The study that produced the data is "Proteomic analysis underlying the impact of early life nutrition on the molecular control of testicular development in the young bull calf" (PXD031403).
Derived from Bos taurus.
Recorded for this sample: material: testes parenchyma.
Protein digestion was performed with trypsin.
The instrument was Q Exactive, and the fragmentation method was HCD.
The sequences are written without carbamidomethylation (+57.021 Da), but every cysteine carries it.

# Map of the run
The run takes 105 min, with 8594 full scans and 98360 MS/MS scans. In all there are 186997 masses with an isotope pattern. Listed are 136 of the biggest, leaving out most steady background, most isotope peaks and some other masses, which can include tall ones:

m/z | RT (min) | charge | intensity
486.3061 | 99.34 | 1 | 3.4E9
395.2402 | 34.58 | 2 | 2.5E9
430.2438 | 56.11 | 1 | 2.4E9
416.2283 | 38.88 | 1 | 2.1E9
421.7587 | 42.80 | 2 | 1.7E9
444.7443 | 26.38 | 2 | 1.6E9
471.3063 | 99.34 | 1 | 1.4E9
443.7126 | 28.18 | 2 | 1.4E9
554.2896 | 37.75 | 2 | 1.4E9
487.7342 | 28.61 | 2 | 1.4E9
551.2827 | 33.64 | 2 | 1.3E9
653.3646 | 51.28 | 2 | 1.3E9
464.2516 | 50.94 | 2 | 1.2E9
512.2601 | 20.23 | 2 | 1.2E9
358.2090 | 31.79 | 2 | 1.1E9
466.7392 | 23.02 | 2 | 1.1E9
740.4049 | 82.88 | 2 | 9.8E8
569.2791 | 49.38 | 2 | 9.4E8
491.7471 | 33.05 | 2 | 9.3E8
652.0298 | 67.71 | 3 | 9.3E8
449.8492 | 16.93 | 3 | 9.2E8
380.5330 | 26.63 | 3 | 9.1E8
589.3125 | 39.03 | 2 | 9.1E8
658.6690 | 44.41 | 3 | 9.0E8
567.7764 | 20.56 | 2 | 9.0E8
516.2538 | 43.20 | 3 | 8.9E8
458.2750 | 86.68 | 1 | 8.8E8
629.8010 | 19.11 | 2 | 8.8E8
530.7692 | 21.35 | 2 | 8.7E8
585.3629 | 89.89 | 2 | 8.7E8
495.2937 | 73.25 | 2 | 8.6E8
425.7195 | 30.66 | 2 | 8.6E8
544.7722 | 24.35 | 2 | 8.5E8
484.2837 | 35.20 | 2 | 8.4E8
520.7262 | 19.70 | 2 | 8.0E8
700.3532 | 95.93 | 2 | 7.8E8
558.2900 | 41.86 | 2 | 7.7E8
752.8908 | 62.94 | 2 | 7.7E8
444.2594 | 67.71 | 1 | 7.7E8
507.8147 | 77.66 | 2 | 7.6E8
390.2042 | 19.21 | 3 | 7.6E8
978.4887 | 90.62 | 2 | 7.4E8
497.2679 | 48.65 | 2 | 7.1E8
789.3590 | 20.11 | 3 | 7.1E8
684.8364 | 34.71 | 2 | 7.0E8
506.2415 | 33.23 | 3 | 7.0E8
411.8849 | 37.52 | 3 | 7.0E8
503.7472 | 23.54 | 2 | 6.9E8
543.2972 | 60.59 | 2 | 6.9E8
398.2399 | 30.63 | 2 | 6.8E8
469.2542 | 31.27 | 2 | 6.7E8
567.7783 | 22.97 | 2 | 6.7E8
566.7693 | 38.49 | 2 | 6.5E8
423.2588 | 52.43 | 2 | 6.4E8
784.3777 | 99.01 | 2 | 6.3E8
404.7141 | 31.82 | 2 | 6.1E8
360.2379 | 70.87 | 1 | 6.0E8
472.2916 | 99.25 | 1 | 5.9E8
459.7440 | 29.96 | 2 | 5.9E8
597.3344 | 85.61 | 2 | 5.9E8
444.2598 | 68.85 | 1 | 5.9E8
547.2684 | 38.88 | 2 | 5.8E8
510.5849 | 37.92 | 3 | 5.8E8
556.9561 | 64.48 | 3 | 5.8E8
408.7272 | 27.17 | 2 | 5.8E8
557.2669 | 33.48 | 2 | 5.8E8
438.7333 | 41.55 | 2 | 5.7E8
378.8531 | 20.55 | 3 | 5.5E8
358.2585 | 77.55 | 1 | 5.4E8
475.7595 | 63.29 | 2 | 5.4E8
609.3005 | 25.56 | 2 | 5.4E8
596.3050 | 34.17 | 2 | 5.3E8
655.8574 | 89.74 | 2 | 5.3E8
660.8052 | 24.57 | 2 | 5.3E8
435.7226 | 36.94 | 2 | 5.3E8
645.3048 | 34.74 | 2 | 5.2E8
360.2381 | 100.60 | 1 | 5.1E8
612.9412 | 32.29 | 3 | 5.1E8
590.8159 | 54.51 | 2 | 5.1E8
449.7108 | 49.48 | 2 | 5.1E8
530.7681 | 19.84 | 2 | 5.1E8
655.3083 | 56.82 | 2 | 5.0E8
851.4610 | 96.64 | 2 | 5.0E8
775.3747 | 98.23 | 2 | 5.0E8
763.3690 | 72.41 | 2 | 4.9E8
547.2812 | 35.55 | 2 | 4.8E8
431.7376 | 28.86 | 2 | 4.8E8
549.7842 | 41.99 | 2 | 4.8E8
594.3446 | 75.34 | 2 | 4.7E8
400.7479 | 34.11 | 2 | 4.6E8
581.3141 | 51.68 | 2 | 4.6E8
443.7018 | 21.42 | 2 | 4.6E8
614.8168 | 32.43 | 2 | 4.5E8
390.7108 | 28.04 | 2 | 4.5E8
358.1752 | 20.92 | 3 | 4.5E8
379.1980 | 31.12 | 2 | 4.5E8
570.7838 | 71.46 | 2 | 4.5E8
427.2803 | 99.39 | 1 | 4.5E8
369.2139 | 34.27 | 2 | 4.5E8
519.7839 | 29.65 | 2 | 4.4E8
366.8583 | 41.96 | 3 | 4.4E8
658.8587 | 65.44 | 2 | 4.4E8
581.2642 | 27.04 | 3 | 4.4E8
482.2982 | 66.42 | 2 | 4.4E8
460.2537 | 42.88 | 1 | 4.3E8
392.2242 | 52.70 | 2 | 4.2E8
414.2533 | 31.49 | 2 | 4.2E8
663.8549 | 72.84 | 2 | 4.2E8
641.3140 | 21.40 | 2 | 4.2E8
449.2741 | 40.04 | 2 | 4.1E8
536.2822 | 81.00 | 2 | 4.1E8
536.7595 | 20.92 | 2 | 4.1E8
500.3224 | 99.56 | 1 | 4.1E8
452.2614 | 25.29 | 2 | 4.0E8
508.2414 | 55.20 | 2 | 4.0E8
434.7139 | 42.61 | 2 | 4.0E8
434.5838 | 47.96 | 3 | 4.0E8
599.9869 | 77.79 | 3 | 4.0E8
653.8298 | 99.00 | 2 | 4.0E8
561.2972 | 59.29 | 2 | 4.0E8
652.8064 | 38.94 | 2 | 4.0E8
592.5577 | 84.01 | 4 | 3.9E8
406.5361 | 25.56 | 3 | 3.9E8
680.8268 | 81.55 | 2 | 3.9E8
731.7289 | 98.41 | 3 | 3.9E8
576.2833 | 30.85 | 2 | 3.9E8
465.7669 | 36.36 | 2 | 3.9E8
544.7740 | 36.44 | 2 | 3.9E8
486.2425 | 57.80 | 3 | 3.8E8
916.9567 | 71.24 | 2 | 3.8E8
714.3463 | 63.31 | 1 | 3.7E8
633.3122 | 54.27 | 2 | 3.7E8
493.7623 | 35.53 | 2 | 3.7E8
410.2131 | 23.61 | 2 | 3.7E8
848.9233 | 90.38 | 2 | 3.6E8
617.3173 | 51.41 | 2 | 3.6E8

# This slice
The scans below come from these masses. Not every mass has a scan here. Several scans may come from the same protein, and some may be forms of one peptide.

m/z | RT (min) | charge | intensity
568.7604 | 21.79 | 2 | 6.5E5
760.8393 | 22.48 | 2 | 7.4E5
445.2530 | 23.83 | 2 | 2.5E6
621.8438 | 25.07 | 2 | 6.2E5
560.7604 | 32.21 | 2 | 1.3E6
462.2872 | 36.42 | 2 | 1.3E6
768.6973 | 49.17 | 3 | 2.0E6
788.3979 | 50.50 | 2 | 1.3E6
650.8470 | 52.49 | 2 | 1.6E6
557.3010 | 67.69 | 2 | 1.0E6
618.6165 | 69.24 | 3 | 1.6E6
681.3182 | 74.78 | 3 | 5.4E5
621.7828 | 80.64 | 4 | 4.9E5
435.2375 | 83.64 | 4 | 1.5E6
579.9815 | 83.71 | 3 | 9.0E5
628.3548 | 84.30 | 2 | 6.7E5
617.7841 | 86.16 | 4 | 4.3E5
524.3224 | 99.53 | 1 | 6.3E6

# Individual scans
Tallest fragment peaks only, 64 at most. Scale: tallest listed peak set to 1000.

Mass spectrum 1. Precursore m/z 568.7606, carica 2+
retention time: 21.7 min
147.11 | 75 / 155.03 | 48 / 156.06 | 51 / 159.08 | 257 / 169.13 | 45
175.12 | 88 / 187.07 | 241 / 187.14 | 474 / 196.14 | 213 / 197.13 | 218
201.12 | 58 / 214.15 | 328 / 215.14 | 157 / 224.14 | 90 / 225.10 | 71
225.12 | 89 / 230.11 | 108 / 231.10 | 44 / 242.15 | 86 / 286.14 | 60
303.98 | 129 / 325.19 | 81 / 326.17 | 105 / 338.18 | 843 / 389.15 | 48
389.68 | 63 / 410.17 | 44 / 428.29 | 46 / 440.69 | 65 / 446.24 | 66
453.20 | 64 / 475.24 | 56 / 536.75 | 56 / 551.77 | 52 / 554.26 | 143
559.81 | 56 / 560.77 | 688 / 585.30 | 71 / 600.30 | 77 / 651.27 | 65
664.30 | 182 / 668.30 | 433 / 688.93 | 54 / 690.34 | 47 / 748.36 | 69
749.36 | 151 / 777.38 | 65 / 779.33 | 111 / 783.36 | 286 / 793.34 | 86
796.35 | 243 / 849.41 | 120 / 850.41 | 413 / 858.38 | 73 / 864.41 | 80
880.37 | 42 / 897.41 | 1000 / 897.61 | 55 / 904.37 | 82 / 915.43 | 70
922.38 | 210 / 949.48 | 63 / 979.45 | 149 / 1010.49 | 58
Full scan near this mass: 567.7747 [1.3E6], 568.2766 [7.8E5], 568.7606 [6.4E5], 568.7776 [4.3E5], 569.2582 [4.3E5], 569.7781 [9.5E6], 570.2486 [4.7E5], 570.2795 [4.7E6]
Peak assignments: 147.11 (y1) | 664.30 (y6) | 793.34 (y7) | 922.38 (y8) | 215.14 (b2) | 600.30 (y6-CH4SO) | 858.38 (y8-CH4SO) | 904.37 (y8-H2O) | 197.13 (b2-H2O) | 326.17 (b3-H2O) | 187.14 (a2)
Hits:
1. TLEEPM(+15.99)SADK [90%]
Probable second peptide in the scan: SADSSDM(+15.99)PALK (2+), giving 159.08 (b2) | 428.29 (y4) | 690.34 (y6) | 777.38 (y7) | 864.41 (y8) | 979.45 (y9)

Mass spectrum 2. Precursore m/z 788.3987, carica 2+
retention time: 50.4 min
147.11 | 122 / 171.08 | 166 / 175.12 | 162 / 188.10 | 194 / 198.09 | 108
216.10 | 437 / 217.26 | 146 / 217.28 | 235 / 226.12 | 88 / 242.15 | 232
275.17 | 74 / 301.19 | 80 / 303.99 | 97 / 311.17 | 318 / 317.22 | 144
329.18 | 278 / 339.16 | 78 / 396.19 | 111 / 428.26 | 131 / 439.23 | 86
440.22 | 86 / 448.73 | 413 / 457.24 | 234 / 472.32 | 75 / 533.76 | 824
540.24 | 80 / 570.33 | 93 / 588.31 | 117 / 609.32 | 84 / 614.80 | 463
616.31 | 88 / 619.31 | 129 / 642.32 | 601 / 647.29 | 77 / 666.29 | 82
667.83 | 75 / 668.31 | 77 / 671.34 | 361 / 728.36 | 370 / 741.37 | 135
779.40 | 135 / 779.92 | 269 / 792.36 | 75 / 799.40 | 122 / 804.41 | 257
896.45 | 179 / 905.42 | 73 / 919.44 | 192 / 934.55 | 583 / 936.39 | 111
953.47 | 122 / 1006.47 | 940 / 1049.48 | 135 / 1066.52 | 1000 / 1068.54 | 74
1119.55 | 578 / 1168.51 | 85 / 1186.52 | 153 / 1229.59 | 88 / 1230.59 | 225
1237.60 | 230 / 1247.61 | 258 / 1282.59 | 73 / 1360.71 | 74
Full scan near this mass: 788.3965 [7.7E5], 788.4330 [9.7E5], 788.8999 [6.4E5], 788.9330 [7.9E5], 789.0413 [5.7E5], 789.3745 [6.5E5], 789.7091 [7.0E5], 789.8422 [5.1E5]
Peak assignments: 147.11 (y1) | 317.22 (y3) | 804.41 (y8) | 919.44 (y9) | 1006.47 (y10) | 1119.55 (y11) | 1247.61 (y12) | 1360.71 (y13) | 216.10 (b2) | 329.18 (b3) | 457.24 (b4) | 570.33 (b5) | 1229.59 (y12-H2O) | 1230.59 (y12-NH3) | 198.09 (b2-H2O) | 311.17 (b3-H2O) | 439.23 (b4-H2O) | 440.22 (b4-NH3) | 188.10 (a2) | 301.19 (a3) | 779.40 (parent-H2O++)
Hits:
1. NTLQISDGSEDVAVK [99%]

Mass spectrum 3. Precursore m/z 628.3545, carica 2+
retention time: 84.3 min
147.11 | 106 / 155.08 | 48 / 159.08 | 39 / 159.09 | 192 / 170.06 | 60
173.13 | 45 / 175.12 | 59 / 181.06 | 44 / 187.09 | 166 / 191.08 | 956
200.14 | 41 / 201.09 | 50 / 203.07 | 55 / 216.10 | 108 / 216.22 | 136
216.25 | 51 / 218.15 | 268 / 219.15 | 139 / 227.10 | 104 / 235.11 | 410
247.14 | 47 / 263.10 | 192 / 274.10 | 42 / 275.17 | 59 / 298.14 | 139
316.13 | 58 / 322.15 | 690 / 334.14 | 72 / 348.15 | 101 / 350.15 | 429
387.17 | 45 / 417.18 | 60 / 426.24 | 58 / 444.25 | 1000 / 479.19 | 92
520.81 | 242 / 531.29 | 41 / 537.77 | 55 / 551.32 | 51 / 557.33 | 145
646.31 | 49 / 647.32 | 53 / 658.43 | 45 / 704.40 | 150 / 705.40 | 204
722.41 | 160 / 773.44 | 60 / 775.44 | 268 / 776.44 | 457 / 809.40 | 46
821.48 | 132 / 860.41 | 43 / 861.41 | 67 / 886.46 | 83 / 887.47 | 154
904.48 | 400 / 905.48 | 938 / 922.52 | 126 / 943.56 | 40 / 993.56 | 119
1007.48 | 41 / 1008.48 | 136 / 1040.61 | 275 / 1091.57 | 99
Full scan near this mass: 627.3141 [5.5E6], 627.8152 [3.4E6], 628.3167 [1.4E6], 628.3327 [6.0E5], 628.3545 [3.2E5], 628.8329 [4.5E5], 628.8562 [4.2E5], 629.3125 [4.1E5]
Peak assignments: 175.12 (y1) | 658.43 (y6) | 773.44 (y7) | 943.56 (y9) | 1040.61 (y10) | 520.81 (y10++) | 216.10 (b2)
Hits:
1. SQPGLDLLLGSR [90%]
Probable second peptide in the scan: DFATVYVEAIK (2+), giving 147.11 (y1) | 263.10 (b2) | 334.14 (b3) | 722.41 (y6) | 821.48 (y7) | 922.52 (y8) | 993.56 (y9)

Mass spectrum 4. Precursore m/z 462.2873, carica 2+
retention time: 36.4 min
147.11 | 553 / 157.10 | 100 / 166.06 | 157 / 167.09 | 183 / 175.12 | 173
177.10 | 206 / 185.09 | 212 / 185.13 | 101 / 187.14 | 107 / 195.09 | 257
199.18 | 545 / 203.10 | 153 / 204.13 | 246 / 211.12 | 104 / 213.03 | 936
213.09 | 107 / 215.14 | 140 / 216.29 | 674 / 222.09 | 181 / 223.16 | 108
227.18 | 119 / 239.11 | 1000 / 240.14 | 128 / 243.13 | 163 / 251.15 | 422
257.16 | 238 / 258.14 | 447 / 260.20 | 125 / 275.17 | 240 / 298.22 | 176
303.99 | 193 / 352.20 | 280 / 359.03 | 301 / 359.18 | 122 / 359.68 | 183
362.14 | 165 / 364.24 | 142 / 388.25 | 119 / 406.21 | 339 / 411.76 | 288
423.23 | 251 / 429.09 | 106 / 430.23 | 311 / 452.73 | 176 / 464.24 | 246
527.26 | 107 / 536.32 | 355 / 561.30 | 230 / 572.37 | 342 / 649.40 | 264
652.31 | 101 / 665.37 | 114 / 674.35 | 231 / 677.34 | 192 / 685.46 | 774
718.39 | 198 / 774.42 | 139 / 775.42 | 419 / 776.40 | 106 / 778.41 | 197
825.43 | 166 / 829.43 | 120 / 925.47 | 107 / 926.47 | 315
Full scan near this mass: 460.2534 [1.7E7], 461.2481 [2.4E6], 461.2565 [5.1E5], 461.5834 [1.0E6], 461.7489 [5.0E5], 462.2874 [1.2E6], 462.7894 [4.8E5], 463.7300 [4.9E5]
Peak assignments: 147.11 (y1) | 275.17 (y2) | 388.25 (y3) | 572.37 (y5) | 685.46 (y6) | 411.76 (y7++) | 239.11 (b2) | 352.20 (b3) | 423.23 (b4) | 536.32 (b5) | 649.40 (b6) | 257.16 (y2-H2O) | 258.14 (y2-NH3) | 211.12 (a2)
Hits:
1. THLALIQK [99%]

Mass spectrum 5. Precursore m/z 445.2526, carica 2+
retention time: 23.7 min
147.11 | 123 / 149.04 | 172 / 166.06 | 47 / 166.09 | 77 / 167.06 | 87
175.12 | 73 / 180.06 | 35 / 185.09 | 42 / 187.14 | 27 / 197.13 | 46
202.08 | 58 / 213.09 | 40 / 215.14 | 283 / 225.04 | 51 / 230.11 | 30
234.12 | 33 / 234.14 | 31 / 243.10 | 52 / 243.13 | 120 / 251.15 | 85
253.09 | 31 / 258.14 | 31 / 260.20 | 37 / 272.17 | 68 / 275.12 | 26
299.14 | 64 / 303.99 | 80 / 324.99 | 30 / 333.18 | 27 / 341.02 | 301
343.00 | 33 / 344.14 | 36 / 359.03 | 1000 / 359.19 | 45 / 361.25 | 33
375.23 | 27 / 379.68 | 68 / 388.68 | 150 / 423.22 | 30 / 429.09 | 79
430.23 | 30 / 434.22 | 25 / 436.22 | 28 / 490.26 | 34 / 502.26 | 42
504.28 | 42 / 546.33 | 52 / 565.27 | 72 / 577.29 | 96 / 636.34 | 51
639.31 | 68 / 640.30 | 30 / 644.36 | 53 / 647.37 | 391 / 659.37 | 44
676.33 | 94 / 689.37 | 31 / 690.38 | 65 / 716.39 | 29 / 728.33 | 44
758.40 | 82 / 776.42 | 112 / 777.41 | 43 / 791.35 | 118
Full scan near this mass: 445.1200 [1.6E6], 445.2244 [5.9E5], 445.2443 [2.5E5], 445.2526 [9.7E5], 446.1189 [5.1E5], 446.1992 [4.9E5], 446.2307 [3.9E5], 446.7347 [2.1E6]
Peak assignments: 147.11 (y1) | 260.20 (y2) | 361.25 (y3) | 546.33 (y5) | 647.37 (y6) | 776.42 (y7) | 243.13 (b2) | 758.40 (y7-H2O) | 215.14 (a2)
Hits:
1. LETGQTLK [99%]

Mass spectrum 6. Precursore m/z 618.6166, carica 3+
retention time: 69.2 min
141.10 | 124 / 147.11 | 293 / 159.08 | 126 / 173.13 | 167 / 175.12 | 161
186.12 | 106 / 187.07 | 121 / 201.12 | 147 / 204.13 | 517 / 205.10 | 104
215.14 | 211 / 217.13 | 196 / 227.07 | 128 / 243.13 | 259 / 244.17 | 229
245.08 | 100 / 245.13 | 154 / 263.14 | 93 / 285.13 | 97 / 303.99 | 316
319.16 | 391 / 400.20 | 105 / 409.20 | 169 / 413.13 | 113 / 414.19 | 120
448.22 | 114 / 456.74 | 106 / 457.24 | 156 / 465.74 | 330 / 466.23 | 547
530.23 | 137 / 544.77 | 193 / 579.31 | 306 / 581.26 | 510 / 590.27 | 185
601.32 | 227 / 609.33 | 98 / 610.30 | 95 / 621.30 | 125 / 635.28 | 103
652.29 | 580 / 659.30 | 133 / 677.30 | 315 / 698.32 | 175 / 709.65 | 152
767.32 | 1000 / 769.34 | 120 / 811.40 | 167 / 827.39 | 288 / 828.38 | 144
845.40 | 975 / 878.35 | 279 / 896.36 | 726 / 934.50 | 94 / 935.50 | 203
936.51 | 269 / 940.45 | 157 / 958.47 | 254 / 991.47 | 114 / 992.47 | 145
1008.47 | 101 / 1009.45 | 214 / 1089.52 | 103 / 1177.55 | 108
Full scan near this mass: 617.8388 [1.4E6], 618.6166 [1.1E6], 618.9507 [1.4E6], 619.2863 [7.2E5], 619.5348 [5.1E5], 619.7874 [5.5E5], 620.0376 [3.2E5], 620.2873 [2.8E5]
Peak assignments: none made
Hits: no reliable match

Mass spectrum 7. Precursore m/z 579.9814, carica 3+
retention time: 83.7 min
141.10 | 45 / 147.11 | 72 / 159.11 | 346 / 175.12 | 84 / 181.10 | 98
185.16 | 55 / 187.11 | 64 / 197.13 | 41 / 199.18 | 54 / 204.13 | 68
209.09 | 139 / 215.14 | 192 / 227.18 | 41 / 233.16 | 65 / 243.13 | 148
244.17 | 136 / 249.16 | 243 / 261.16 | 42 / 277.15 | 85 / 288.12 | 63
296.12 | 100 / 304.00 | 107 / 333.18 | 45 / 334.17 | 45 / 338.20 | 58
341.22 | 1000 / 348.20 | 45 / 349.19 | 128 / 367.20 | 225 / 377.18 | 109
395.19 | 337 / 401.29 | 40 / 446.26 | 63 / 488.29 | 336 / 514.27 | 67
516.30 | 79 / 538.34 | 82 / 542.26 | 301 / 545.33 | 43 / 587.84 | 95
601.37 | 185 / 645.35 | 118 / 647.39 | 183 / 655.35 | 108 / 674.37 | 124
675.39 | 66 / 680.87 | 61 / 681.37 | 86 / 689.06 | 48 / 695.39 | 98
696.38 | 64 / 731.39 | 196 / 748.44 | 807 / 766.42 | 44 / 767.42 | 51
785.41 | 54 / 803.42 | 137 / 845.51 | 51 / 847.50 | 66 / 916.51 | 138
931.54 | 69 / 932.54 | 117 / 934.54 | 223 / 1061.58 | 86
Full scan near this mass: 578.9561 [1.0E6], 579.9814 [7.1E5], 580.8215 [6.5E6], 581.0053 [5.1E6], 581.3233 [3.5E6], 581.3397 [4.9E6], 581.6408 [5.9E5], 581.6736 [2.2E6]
Peak assignments: 175.12 (y1) | 401.29 (y3) | 538.34 (y4) | 338.20 (y5++) | 845.51 (y7) | 932.54 (y8) | 1061.58 (y9) | 587.84 (y10++) | 645.35 (y11++) | 680.87 (y12++) | 731.39 (y13++) | 277.15 (b2) | 261.16 (y4-NH3++) | 249.16 (a2) | 681.37 (y12++ isotope)
Hits:
1. LYTADLESGLHHLLR [99%]
Probable second peptide in the scan: ELLEEVLEGK (2+), giving 147.11 (y1) | 204.13 (y2) | 243.13 (b2) | 333.18 (y3) | 446.26 (y4) | 545.33 (y5) | 674.37 (y6) | 803.42 (y7)

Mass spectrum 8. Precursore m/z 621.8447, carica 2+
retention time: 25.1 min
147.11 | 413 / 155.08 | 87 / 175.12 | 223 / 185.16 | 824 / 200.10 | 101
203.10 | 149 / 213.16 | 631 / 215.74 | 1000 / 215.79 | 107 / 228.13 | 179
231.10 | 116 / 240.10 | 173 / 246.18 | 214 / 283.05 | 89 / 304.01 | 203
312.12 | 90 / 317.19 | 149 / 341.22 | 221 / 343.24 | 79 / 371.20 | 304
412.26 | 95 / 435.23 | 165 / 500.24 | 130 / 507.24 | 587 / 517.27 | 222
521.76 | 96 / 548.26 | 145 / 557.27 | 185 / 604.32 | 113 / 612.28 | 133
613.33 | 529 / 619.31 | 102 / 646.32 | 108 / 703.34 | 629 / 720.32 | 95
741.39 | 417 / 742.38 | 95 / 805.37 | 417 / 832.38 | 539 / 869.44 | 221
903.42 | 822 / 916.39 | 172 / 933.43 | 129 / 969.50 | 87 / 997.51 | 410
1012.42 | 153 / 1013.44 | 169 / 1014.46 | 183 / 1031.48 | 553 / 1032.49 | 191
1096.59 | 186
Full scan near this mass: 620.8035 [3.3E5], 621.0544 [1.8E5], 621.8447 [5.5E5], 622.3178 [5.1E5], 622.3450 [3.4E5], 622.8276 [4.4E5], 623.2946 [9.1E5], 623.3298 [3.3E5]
Peak assignments: 147.11 (y1) | 246.18 (y2) | 371.20 (b3) | 500.24 (b4) | 613.33 (b5) | 741.39 (b6) | 869.44 (b7) | 435.23 (b7++) | 997.51 (b8) | 1096.59 (b9) | 969.50 (y8-H2O)
Hits:
1. RVDELQQQVK [99%]
Probable second peptide in the scan: IVQAEGEAEAAR (2+), giving 175.12 (y1) | 213.16 (b2) | 317.19 (y3) | 341.22 (b3) | 412.26 (b4) | 517.27 (y5) | 646.32 (y6) | 703.34 (y7) | 832.38 (y8) | 903.42 (y9) | 1031.48 (y10)

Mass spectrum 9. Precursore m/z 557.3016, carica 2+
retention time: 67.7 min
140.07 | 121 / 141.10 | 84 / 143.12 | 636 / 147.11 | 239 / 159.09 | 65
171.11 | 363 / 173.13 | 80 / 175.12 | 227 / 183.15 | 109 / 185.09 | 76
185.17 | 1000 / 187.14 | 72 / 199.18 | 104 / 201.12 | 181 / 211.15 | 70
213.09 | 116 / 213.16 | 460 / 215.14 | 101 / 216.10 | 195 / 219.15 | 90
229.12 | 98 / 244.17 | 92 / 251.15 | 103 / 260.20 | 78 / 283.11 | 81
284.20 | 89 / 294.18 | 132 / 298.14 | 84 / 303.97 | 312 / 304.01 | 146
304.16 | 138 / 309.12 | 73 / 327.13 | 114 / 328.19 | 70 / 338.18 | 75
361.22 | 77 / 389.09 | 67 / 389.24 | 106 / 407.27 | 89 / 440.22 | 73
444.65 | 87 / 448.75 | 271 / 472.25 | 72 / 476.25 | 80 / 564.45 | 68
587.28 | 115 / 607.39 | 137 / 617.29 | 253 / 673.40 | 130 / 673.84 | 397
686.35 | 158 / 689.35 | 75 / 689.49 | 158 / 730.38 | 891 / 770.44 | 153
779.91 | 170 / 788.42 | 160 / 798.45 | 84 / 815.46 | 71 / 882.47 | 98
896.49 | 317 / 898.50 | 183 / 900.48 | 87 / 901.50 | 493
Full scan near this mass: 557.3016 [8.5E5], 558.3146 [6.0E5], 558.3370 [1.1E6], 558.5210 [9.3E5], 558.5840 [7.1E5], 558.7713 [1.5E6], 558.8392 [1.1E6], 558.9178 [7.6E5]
Peak assignments: 147.11 (y1) | 294.18 (y2) | 407.27 (y3) | 607.39 (y5) | 770.44 (y6) | 898.50 (y7) | 216.10 (b2) | 327.13 (b3-NH3)
Hits:
1. TNQYSILFK [90%]

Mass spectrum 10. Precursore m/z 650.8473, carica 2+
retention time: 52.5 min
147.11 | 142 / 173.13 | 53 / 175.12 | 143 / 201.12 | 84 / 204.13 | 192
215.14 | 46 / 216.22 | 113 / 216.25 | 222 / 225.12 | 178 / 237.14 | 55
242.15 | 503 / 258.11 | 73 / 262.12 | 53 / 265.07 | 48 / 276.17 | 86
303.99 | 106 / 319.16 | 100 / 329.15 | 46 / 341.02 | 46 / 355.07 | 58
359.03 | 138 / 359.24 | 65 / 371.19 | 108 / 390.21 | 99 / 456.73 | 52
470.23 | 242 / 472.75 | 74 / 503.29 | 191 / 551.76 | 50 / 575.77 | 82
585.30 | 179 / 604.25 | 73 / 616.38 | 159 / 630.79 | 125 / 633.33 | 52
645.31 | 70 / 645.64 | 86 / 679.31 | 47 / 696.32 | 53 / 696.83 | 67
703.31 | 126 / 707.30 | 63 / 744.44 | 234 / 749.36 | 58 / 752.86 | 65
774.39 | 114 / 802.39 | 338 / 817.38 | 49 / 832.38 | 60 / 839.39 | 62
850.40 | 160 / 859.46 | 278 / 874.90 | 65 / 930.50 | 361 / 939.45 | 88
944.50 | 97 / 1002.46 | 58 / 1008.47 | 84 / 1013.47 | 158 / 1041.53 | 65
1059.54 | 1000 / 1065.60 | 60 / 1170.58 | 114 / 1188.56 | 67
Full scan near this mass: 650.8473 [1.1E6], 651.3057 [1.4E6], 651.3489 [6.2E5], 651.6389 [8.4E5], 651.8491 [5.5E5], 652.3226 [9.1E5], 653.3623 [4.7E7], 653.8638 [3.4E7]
Peak assignments: 175.12 (y1) | 276.17 (y2) | 390.21 (y3) | 503.29 (y4) | 616.38 (y5) | 744.44 (y6) | 859.46 (y7) | 930.50 (y8) | 1059.54 (y9) | 242.15 (b2) | 371.19 (b3) | 1041.53 (y9-H2O) | 1170.58 (y10-NH3) | 585.30 (y10-H2O++) | 225.12 (b2-NH3) | 258.11 (int QE) | 329.15 (int QEA)
Hits:
1. LQEADQLLNTR [99%]

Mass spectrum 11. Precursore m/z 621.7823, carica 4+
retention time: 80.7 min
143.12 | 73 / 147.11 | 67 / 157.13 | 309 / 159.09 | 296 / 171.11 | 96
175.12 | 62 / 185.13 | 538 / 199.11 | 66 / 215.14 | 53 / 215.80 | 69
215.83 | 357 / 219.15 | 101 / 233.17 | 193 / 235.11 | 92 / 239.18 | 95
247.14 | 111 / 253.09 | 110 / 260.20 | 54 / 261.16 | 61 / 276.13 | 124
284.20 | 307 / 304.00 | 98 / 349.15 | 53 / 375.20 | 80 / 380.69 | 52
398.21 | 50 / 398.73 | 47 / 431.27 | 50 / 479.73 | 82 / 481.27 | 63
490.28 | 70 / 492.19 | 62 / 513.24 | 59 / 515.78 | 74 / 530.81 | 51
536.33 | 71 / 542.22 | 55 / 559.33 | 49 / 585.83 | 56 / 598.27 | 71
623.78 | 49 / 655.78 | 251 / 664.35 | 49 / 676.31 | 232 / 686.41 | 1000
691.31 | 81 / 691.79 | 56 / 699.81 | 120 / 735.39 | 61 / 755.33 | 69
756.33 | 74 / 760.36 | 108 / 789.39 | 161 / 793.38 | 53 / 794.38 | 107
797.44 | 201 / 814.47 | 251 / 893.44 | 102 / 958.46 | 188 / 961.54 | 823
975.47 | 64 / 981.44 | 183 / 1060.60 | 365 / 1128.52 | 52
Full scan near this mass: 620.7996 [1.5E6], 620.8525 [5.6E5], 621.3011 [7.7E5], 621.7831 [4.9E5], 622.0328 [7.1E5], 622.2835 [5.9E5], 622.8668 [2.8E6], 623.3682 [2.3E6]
Peak assignments: 147.11 (y1) | 398.21 (y3) | 513.24 (y4) | 676.31 (y5) | 789.39 (y6) | 975.47 (y7) | 253.09 (b2) | 492.19 (b8++) | 598.27 (b10++) | 655.78 (b11++) | 755.33 (b13++) | 479.73 (y7-NH3++) | 159.09 (imm. W)
Hits:
1. DHM(+15.99)VTMHDVLDAQWLYDNHK [55%]
2. DHMVTM(+15.99)HDVLDAQWLYDNHK [40%]
Same sequence; the site is what is uncertain.

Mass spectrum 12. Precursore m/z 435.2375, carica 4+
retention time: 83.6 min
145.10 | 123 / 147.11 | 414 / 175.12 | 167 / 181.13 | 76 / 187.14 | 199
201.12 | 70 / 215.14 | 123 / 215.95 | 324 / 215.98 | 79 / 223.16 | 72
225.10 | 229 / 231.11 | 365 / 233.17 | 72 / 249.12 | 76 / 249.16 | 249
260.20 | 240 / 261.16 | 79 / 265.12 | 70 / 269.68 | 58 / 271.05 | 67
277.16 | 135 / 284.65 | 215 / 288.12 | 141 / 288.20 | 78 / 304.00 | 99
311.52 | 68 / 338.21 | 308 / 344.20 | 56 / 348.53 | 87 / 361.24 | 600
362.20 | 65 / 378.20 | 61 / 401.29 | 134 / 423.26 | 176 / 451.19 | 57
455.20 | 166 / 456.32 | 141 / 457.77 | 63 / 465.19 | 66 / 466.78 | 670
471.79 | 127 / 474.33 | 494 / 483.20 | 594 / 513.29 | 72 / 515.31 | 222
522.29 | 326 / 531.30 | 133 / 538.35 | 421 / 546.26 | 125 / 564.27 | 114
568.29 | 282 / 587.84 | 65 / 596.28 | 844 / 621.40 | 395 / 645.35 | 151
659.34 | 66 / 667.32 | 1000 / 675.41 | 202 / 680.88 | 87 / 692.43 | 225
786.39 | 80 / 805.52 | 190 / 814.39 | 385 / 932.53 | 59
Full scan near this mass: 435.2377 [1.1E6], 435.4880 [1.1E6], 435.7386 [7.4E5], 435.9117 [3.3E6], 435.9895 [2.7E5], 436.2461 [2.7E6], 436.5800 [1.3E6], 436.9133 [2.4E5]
Same neutral mass as scan 7, at another charge and at about the same time. Recurring here: that scan's b2, y1, y3, y4, y5++, y10++, y11++ and y12++.
Peak assignments: 175.12 (y1) | 288.20 (y2) | 401.29 (y3) | 538.35 (y4) | 269.68 (y4++) | 675.41 (y5) | 338.21 (y5++) | 423.26 (y7++) | 466.78 (y8++) | 311.52 (y8+++) | 531.30 (y9++) | 587.84 (y10++) | 645.35 (y11++) | 680.88 (y12++) | 277.16 (b2) | 378.20 (b3) | 564.27 (b5) | 261.16 (y4-NH3++) | 457.77 (y8-H2O++) | 522.29 (y9-H2O++) | 546.26 (b5-H2O) | 659.34 (b6-H2O) | 249.16 (a2) | 288.12 (int TAD) | 451.19 (int YTAD)
Hits:
1. LYTADLESGLHHLLR [99%]
Probable second peptide in the scan: EFSHIAFLTIK (3+), giving 147.11 (y1) | 260.20 (y2) | 361.24 (y3) | 474.33 (y4) | 621.40 (y5) | 692.43 (y6) | 805.52 (y7)

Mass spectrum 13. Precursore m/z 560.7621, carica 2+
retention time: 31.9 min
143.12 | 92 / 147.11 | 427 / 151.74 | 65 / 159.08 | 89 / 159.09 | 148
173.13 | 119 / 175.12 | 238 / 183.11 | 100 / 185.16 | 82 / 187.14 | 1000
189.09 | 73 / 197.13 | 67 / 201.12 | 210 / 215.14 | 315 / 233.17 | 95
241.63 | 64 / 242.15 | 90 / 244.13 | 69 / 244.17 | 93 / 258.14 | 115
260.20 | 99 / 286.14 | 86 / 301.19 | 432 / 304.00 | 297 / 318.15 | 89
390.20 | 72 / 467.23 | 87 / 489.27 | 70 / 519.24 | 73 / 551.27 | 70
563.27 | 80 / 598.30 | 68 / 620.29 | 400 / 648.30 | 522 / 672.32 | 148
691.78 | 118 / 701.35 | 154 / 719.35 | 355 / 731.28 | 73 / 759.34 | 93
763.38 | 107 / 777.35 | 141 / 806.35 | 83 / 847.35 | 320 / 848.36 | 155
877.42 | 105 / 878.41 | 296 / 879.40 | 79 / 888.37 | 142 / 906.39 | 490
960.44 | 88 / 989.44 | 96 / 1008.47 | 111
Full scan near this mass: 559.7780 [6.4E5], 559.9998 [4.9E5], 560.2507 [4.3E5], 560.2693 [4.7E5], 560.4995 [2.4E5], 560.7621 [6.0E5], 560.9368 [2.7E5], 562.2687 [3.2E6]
Relative to scan 1, this peptide measures about 16.00 Da lighter. The peaks in common include that scan's b2 and y1. Shifted by that mass: that scan's y6 to 648.30, y7 to 777.35, y8 to 906.39.
Peak assignments: 147.11 (y1) | 648.30 (y6) | 777.35 (y7) | 906.39 (y8) | 215.14 (b2) | 759.34 (y7-H2O) | 888.37 (y8-H2O) | 197.13 (b2-H2O) | 187.14 (a2)
Hits:
1. TLEEPMSADK [90%]
Probable second peptide in the scan: YGSSHTDVIVTENEK (3+), giving 390.20 (y3) | 519.24 (y4) | 620.29 (y5) | 719.35 (y6) | 960.44 (b9)

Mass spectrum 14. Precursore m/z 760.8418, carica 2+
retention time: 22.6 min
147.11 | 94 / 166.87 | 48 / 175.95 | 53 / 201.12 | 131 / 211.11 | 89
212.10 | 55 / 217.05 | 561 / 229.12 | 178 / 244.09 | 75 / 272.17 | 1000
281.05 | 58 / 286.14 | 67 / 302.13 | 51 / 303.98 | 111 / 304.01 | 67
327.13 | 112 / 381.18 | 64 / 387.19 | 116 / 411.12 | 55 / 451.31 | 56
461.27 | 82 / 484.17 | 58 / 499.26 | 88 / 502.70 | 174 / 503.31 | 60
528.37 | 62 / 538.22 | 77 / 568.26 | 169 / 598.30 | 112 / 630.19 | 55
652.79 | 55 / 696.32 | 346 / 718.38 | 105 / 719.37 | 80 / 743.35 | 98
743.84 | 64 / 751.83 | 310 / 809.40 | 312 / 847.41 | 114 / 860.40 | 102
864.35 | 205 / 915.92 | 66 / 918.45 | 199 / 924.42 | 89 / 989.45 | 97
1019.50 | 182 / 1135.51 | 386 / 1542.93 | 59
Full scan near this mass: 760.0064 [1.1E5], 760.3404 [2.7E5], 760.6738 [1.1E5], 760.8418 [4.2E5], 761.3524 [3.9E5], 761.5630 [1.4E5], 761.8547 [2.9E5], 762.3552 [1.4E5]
Peak assignments: 147.11 (y1) | 461.27 (y4) | 718.38 (y6) | 847.41 (y7) | 918.45 (y8) | 1019.50 (y9) | 244.09 (b2) | 484.17 (b4-H2O) | 751.83 (parent-H2O++)
Hits:
1. QDEETAEQESNLK [99%]
Probable second peptide in the scan: VEGTPNDPNPNDPR (2+), giving 229.12 (b2) | 272.17 (y2) | 286.14 (b3) | 387.19 (b4) | 598.30 (y5) | 809.40 (y7) | 924.42 (y8) | 1135.51 (b11)

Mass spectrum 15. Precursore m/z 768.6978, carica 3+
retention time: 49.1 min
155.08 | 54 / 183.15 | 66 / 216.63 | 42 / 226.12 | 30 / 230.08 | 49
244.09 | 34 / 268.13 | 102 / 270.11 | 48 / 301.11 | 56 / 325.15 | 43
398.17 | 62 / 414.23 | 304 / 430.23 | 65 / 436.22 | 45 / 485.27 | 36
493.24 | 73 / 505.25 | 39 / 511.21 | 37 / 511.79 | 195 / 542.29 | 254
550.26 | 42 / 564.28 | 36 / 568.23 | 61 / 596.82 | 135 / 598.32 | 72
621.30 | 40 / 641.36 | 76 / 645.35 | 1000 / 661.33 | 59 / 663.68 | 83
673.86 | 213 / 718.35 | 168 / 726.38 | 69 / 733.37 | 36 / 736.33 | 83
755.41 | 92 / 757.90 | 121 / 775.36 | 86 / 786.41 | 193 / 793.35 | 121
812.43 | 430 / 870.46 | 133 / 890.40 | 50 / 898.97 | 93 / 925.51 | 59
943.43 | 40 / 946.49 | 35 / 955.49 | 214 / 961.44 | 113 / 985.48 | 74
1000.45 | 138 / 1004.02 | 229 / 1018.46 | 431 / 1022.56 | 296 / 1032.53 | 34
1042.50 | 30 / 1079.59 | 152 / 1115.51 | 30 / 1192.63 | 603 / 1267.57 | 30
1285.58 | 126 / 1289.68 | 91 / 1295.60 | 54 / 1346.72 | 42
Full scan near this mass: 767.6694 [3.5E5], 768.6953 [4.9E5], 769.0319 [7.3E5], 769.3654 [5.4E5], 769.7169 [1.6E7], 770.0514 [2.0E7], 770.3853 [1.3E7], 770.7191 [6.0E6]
Peak assignments: 430.23 (y4) | 598.32 (y6) | 726.38 (y8) | 505.25 (y11++) | 230.08 (b2) | 1295.60 (b13) | 325.15 (b3-H2O)
Hits:
1. DNLVDTHSADLGGPGEGAPAPGEK [60%]

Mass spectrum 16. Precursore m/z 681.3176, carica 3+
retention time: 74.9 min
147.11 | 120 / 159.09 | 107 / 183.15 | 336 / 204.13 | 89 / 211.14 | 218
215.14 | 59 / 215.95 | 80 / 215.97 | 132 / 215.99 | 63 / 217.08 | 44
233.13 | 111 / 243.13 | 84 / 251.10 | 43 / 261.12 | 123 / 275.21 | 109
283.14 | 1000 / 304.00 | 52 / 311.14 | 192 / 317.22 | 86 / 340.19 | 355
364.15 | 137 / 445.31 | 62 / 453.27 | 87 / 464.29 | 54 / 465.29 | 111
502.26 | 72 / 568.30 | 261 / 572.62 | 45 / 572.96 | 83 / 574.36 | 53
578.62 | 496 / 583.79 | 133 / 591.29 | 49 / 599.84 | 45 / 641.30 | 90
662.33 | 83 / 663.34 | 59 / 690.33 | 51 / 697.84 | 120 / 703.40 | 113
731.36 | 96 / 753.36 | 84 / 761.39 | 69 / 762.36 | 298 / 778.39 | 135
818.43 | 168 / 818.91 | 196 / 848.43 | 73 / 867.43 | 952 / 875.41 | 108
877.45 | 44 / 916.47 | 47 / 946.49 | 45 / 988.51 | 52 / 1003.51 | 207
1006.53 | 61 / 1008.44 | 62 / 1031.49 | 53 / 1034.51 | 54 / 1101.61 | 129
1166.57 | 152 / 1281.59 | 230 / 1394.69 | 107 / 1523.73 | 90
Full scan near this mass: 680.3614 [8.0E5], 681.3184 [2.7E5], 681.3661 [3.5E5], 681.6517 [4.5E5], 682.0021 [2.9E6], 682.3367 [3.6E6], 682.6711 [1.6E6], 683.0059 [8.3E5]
Peak assignments: 147.11 (y1) | 591.29 (y5) | 662.33 (y6) | 848.43 (y8) | 1034.51 (y9) | 1008.44 (b9) | 159.09 (imm. W)
Hits:
1. QEQAHDDAIWSVAWGSNK [90%]
Probable second peptide in the scan: FYPLEIDYGQDEEAVKK (3+), giving 275.21 (y2) | 311.14 (b2) | 445.31 (y4) | 574.36 (y5) | 703.40 (y6) | 818.43 (y7) | 946.49 (y8) | 1003.51 (y9) | 1394.69 (y12) | 1523.73 (y13)

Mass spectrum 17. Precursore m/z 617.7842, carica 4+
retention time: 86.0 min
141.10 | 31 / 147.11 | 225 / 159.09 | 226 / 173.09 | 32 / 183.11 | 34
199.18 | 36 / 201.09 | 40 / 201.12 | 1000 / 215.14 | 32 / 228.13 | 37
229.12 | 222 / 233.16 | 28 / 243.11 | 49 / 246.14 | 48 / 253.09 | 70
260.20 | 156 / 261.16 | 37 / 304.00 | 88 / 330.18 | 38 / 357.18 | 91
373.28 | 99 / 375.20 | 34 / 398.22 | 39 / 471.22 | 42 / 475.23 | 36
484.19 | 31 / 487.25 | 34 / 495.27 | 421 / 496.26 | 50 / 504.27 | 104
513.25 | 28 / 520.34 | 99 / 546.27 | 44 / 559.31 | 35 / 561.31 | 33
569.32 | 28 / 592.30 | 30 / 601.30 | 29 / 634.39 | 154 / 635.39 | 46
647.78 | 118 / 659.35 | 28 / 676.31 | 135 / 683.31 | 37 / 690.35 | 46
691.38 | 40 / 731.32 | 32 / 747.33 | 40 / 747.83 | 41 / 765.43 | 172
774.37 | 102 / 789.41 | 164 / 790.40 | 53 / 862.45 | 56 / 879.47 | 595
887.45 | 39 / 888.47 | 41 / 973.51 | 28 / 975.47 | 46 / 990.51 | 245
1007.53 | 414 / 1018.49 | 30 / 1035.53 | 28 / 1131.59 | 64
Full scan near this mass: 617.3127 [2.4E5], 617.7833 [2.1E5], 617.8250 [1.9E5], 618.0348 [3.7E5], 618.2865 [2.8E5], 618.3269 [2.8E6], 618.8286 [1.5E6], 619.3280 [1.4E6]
Peak assignments: 147.11 (y1) | 398.22 (y3) | 513.25 (y4) | 676.31 (y5) | 975.47 (y7) | 253.09 (b2) | 484.19 (b8++) | 647.78 (b11++) | 683.31 (b12++) | 747.33 (b13++) | 159.09 (imm. W) | 747.83 (b13++ isotope)
Hits:
1. DHMVTMHDVLDAQWLYDNHK [90%]
Probable second peptide in the scan: DIQNMNFLLK (2+), giving 229.12 (b2) | 260.20 (y2) | 357.18 (b3) | 373.28 (y3) | 471.22 (b4) | 634.39 (y5) | 765.43 (y6) | 879.47 (y7) | 1007.53 (y8)

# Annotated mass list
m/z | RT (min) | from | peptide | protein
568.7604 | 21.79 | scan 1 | TLEEPM(+15.99)SADK | SCAF11
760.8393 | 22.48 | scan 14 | QDEETAEQESNLK | SCAF11
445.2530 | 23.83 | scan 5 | LETGQTLK | SRBD1
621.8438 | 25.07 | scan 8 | RVDELQQQVK | GOLGA5
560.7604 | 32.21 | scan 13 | TLEEPMSADK | SCAF11
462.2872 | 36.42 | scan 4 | THLALIQK | SCAF11
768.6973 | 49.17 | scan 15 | DNLVDTHSADLGGPGEGAPAPGEK (uncertain) | QSOX2, if the peptide is right
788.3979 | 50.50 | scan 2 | NTLQISDGSEDVAVK | SRBD1
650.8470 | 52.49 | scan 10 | LQEADQLLNTR | GOLGA5
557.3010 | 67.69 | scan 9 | TNQYSILFK | SKIC8
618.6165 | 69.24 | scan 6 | unlabelled | -
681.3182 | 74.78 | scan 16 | QEQAHDDAIWSVAWGSNK | SKIC8
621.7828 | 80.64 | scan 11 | DHM(+15.99)VTMHDVLDAQWLYDNHK (site uncertain) | DKC1
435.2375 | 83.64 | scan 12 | LYTADLESGLHHLLR | QSOX2
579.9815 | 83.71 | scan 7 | LYTADLESGLHHLLR | QSOX2
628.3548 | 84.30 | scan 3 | SQPGLDLLLGSR | QSOX2
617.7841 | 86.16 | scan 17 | DHMVTMHDVLDAQWLYDNHK | DKC1
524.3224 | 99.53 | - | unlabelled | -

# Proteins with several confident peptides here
- Scans 1, 4, 13 and 14: 3 peptides of SR-related CTD associated factor 11 (SCAF11, F1N2H2). These scans cover residues 695-702, 1170-1182 and 1441-1450 of its 1453 residues.
- Scans 2 and 5: 2 peptides of S1 RNA-binding domain-containing protein 1 (SRBD1, G3N3X2). These scans cover residues 85-99 and 119-126 of its 1008 residues.
- Scans 3, 7 and 12: 2 peptides of Sulfhydryl oxidase (QSOX2, E1BBS6). These scans cover residues 445-459 and 747-758 of its 820 residues. Scan 15 may belong here too.
- Scans 8 and 10: 2 peptides of Golgin subfamily A member 5 (GOLGA5, A5D7A5). These scans cover residues 309-319 and 407-416 of its 732 residues.
- Scans 9 and 16: 2 peptides of Superkiller complex protein 8 (SKIC8, Q32LN7). These scans cover residues 2-28 of its 305 residues.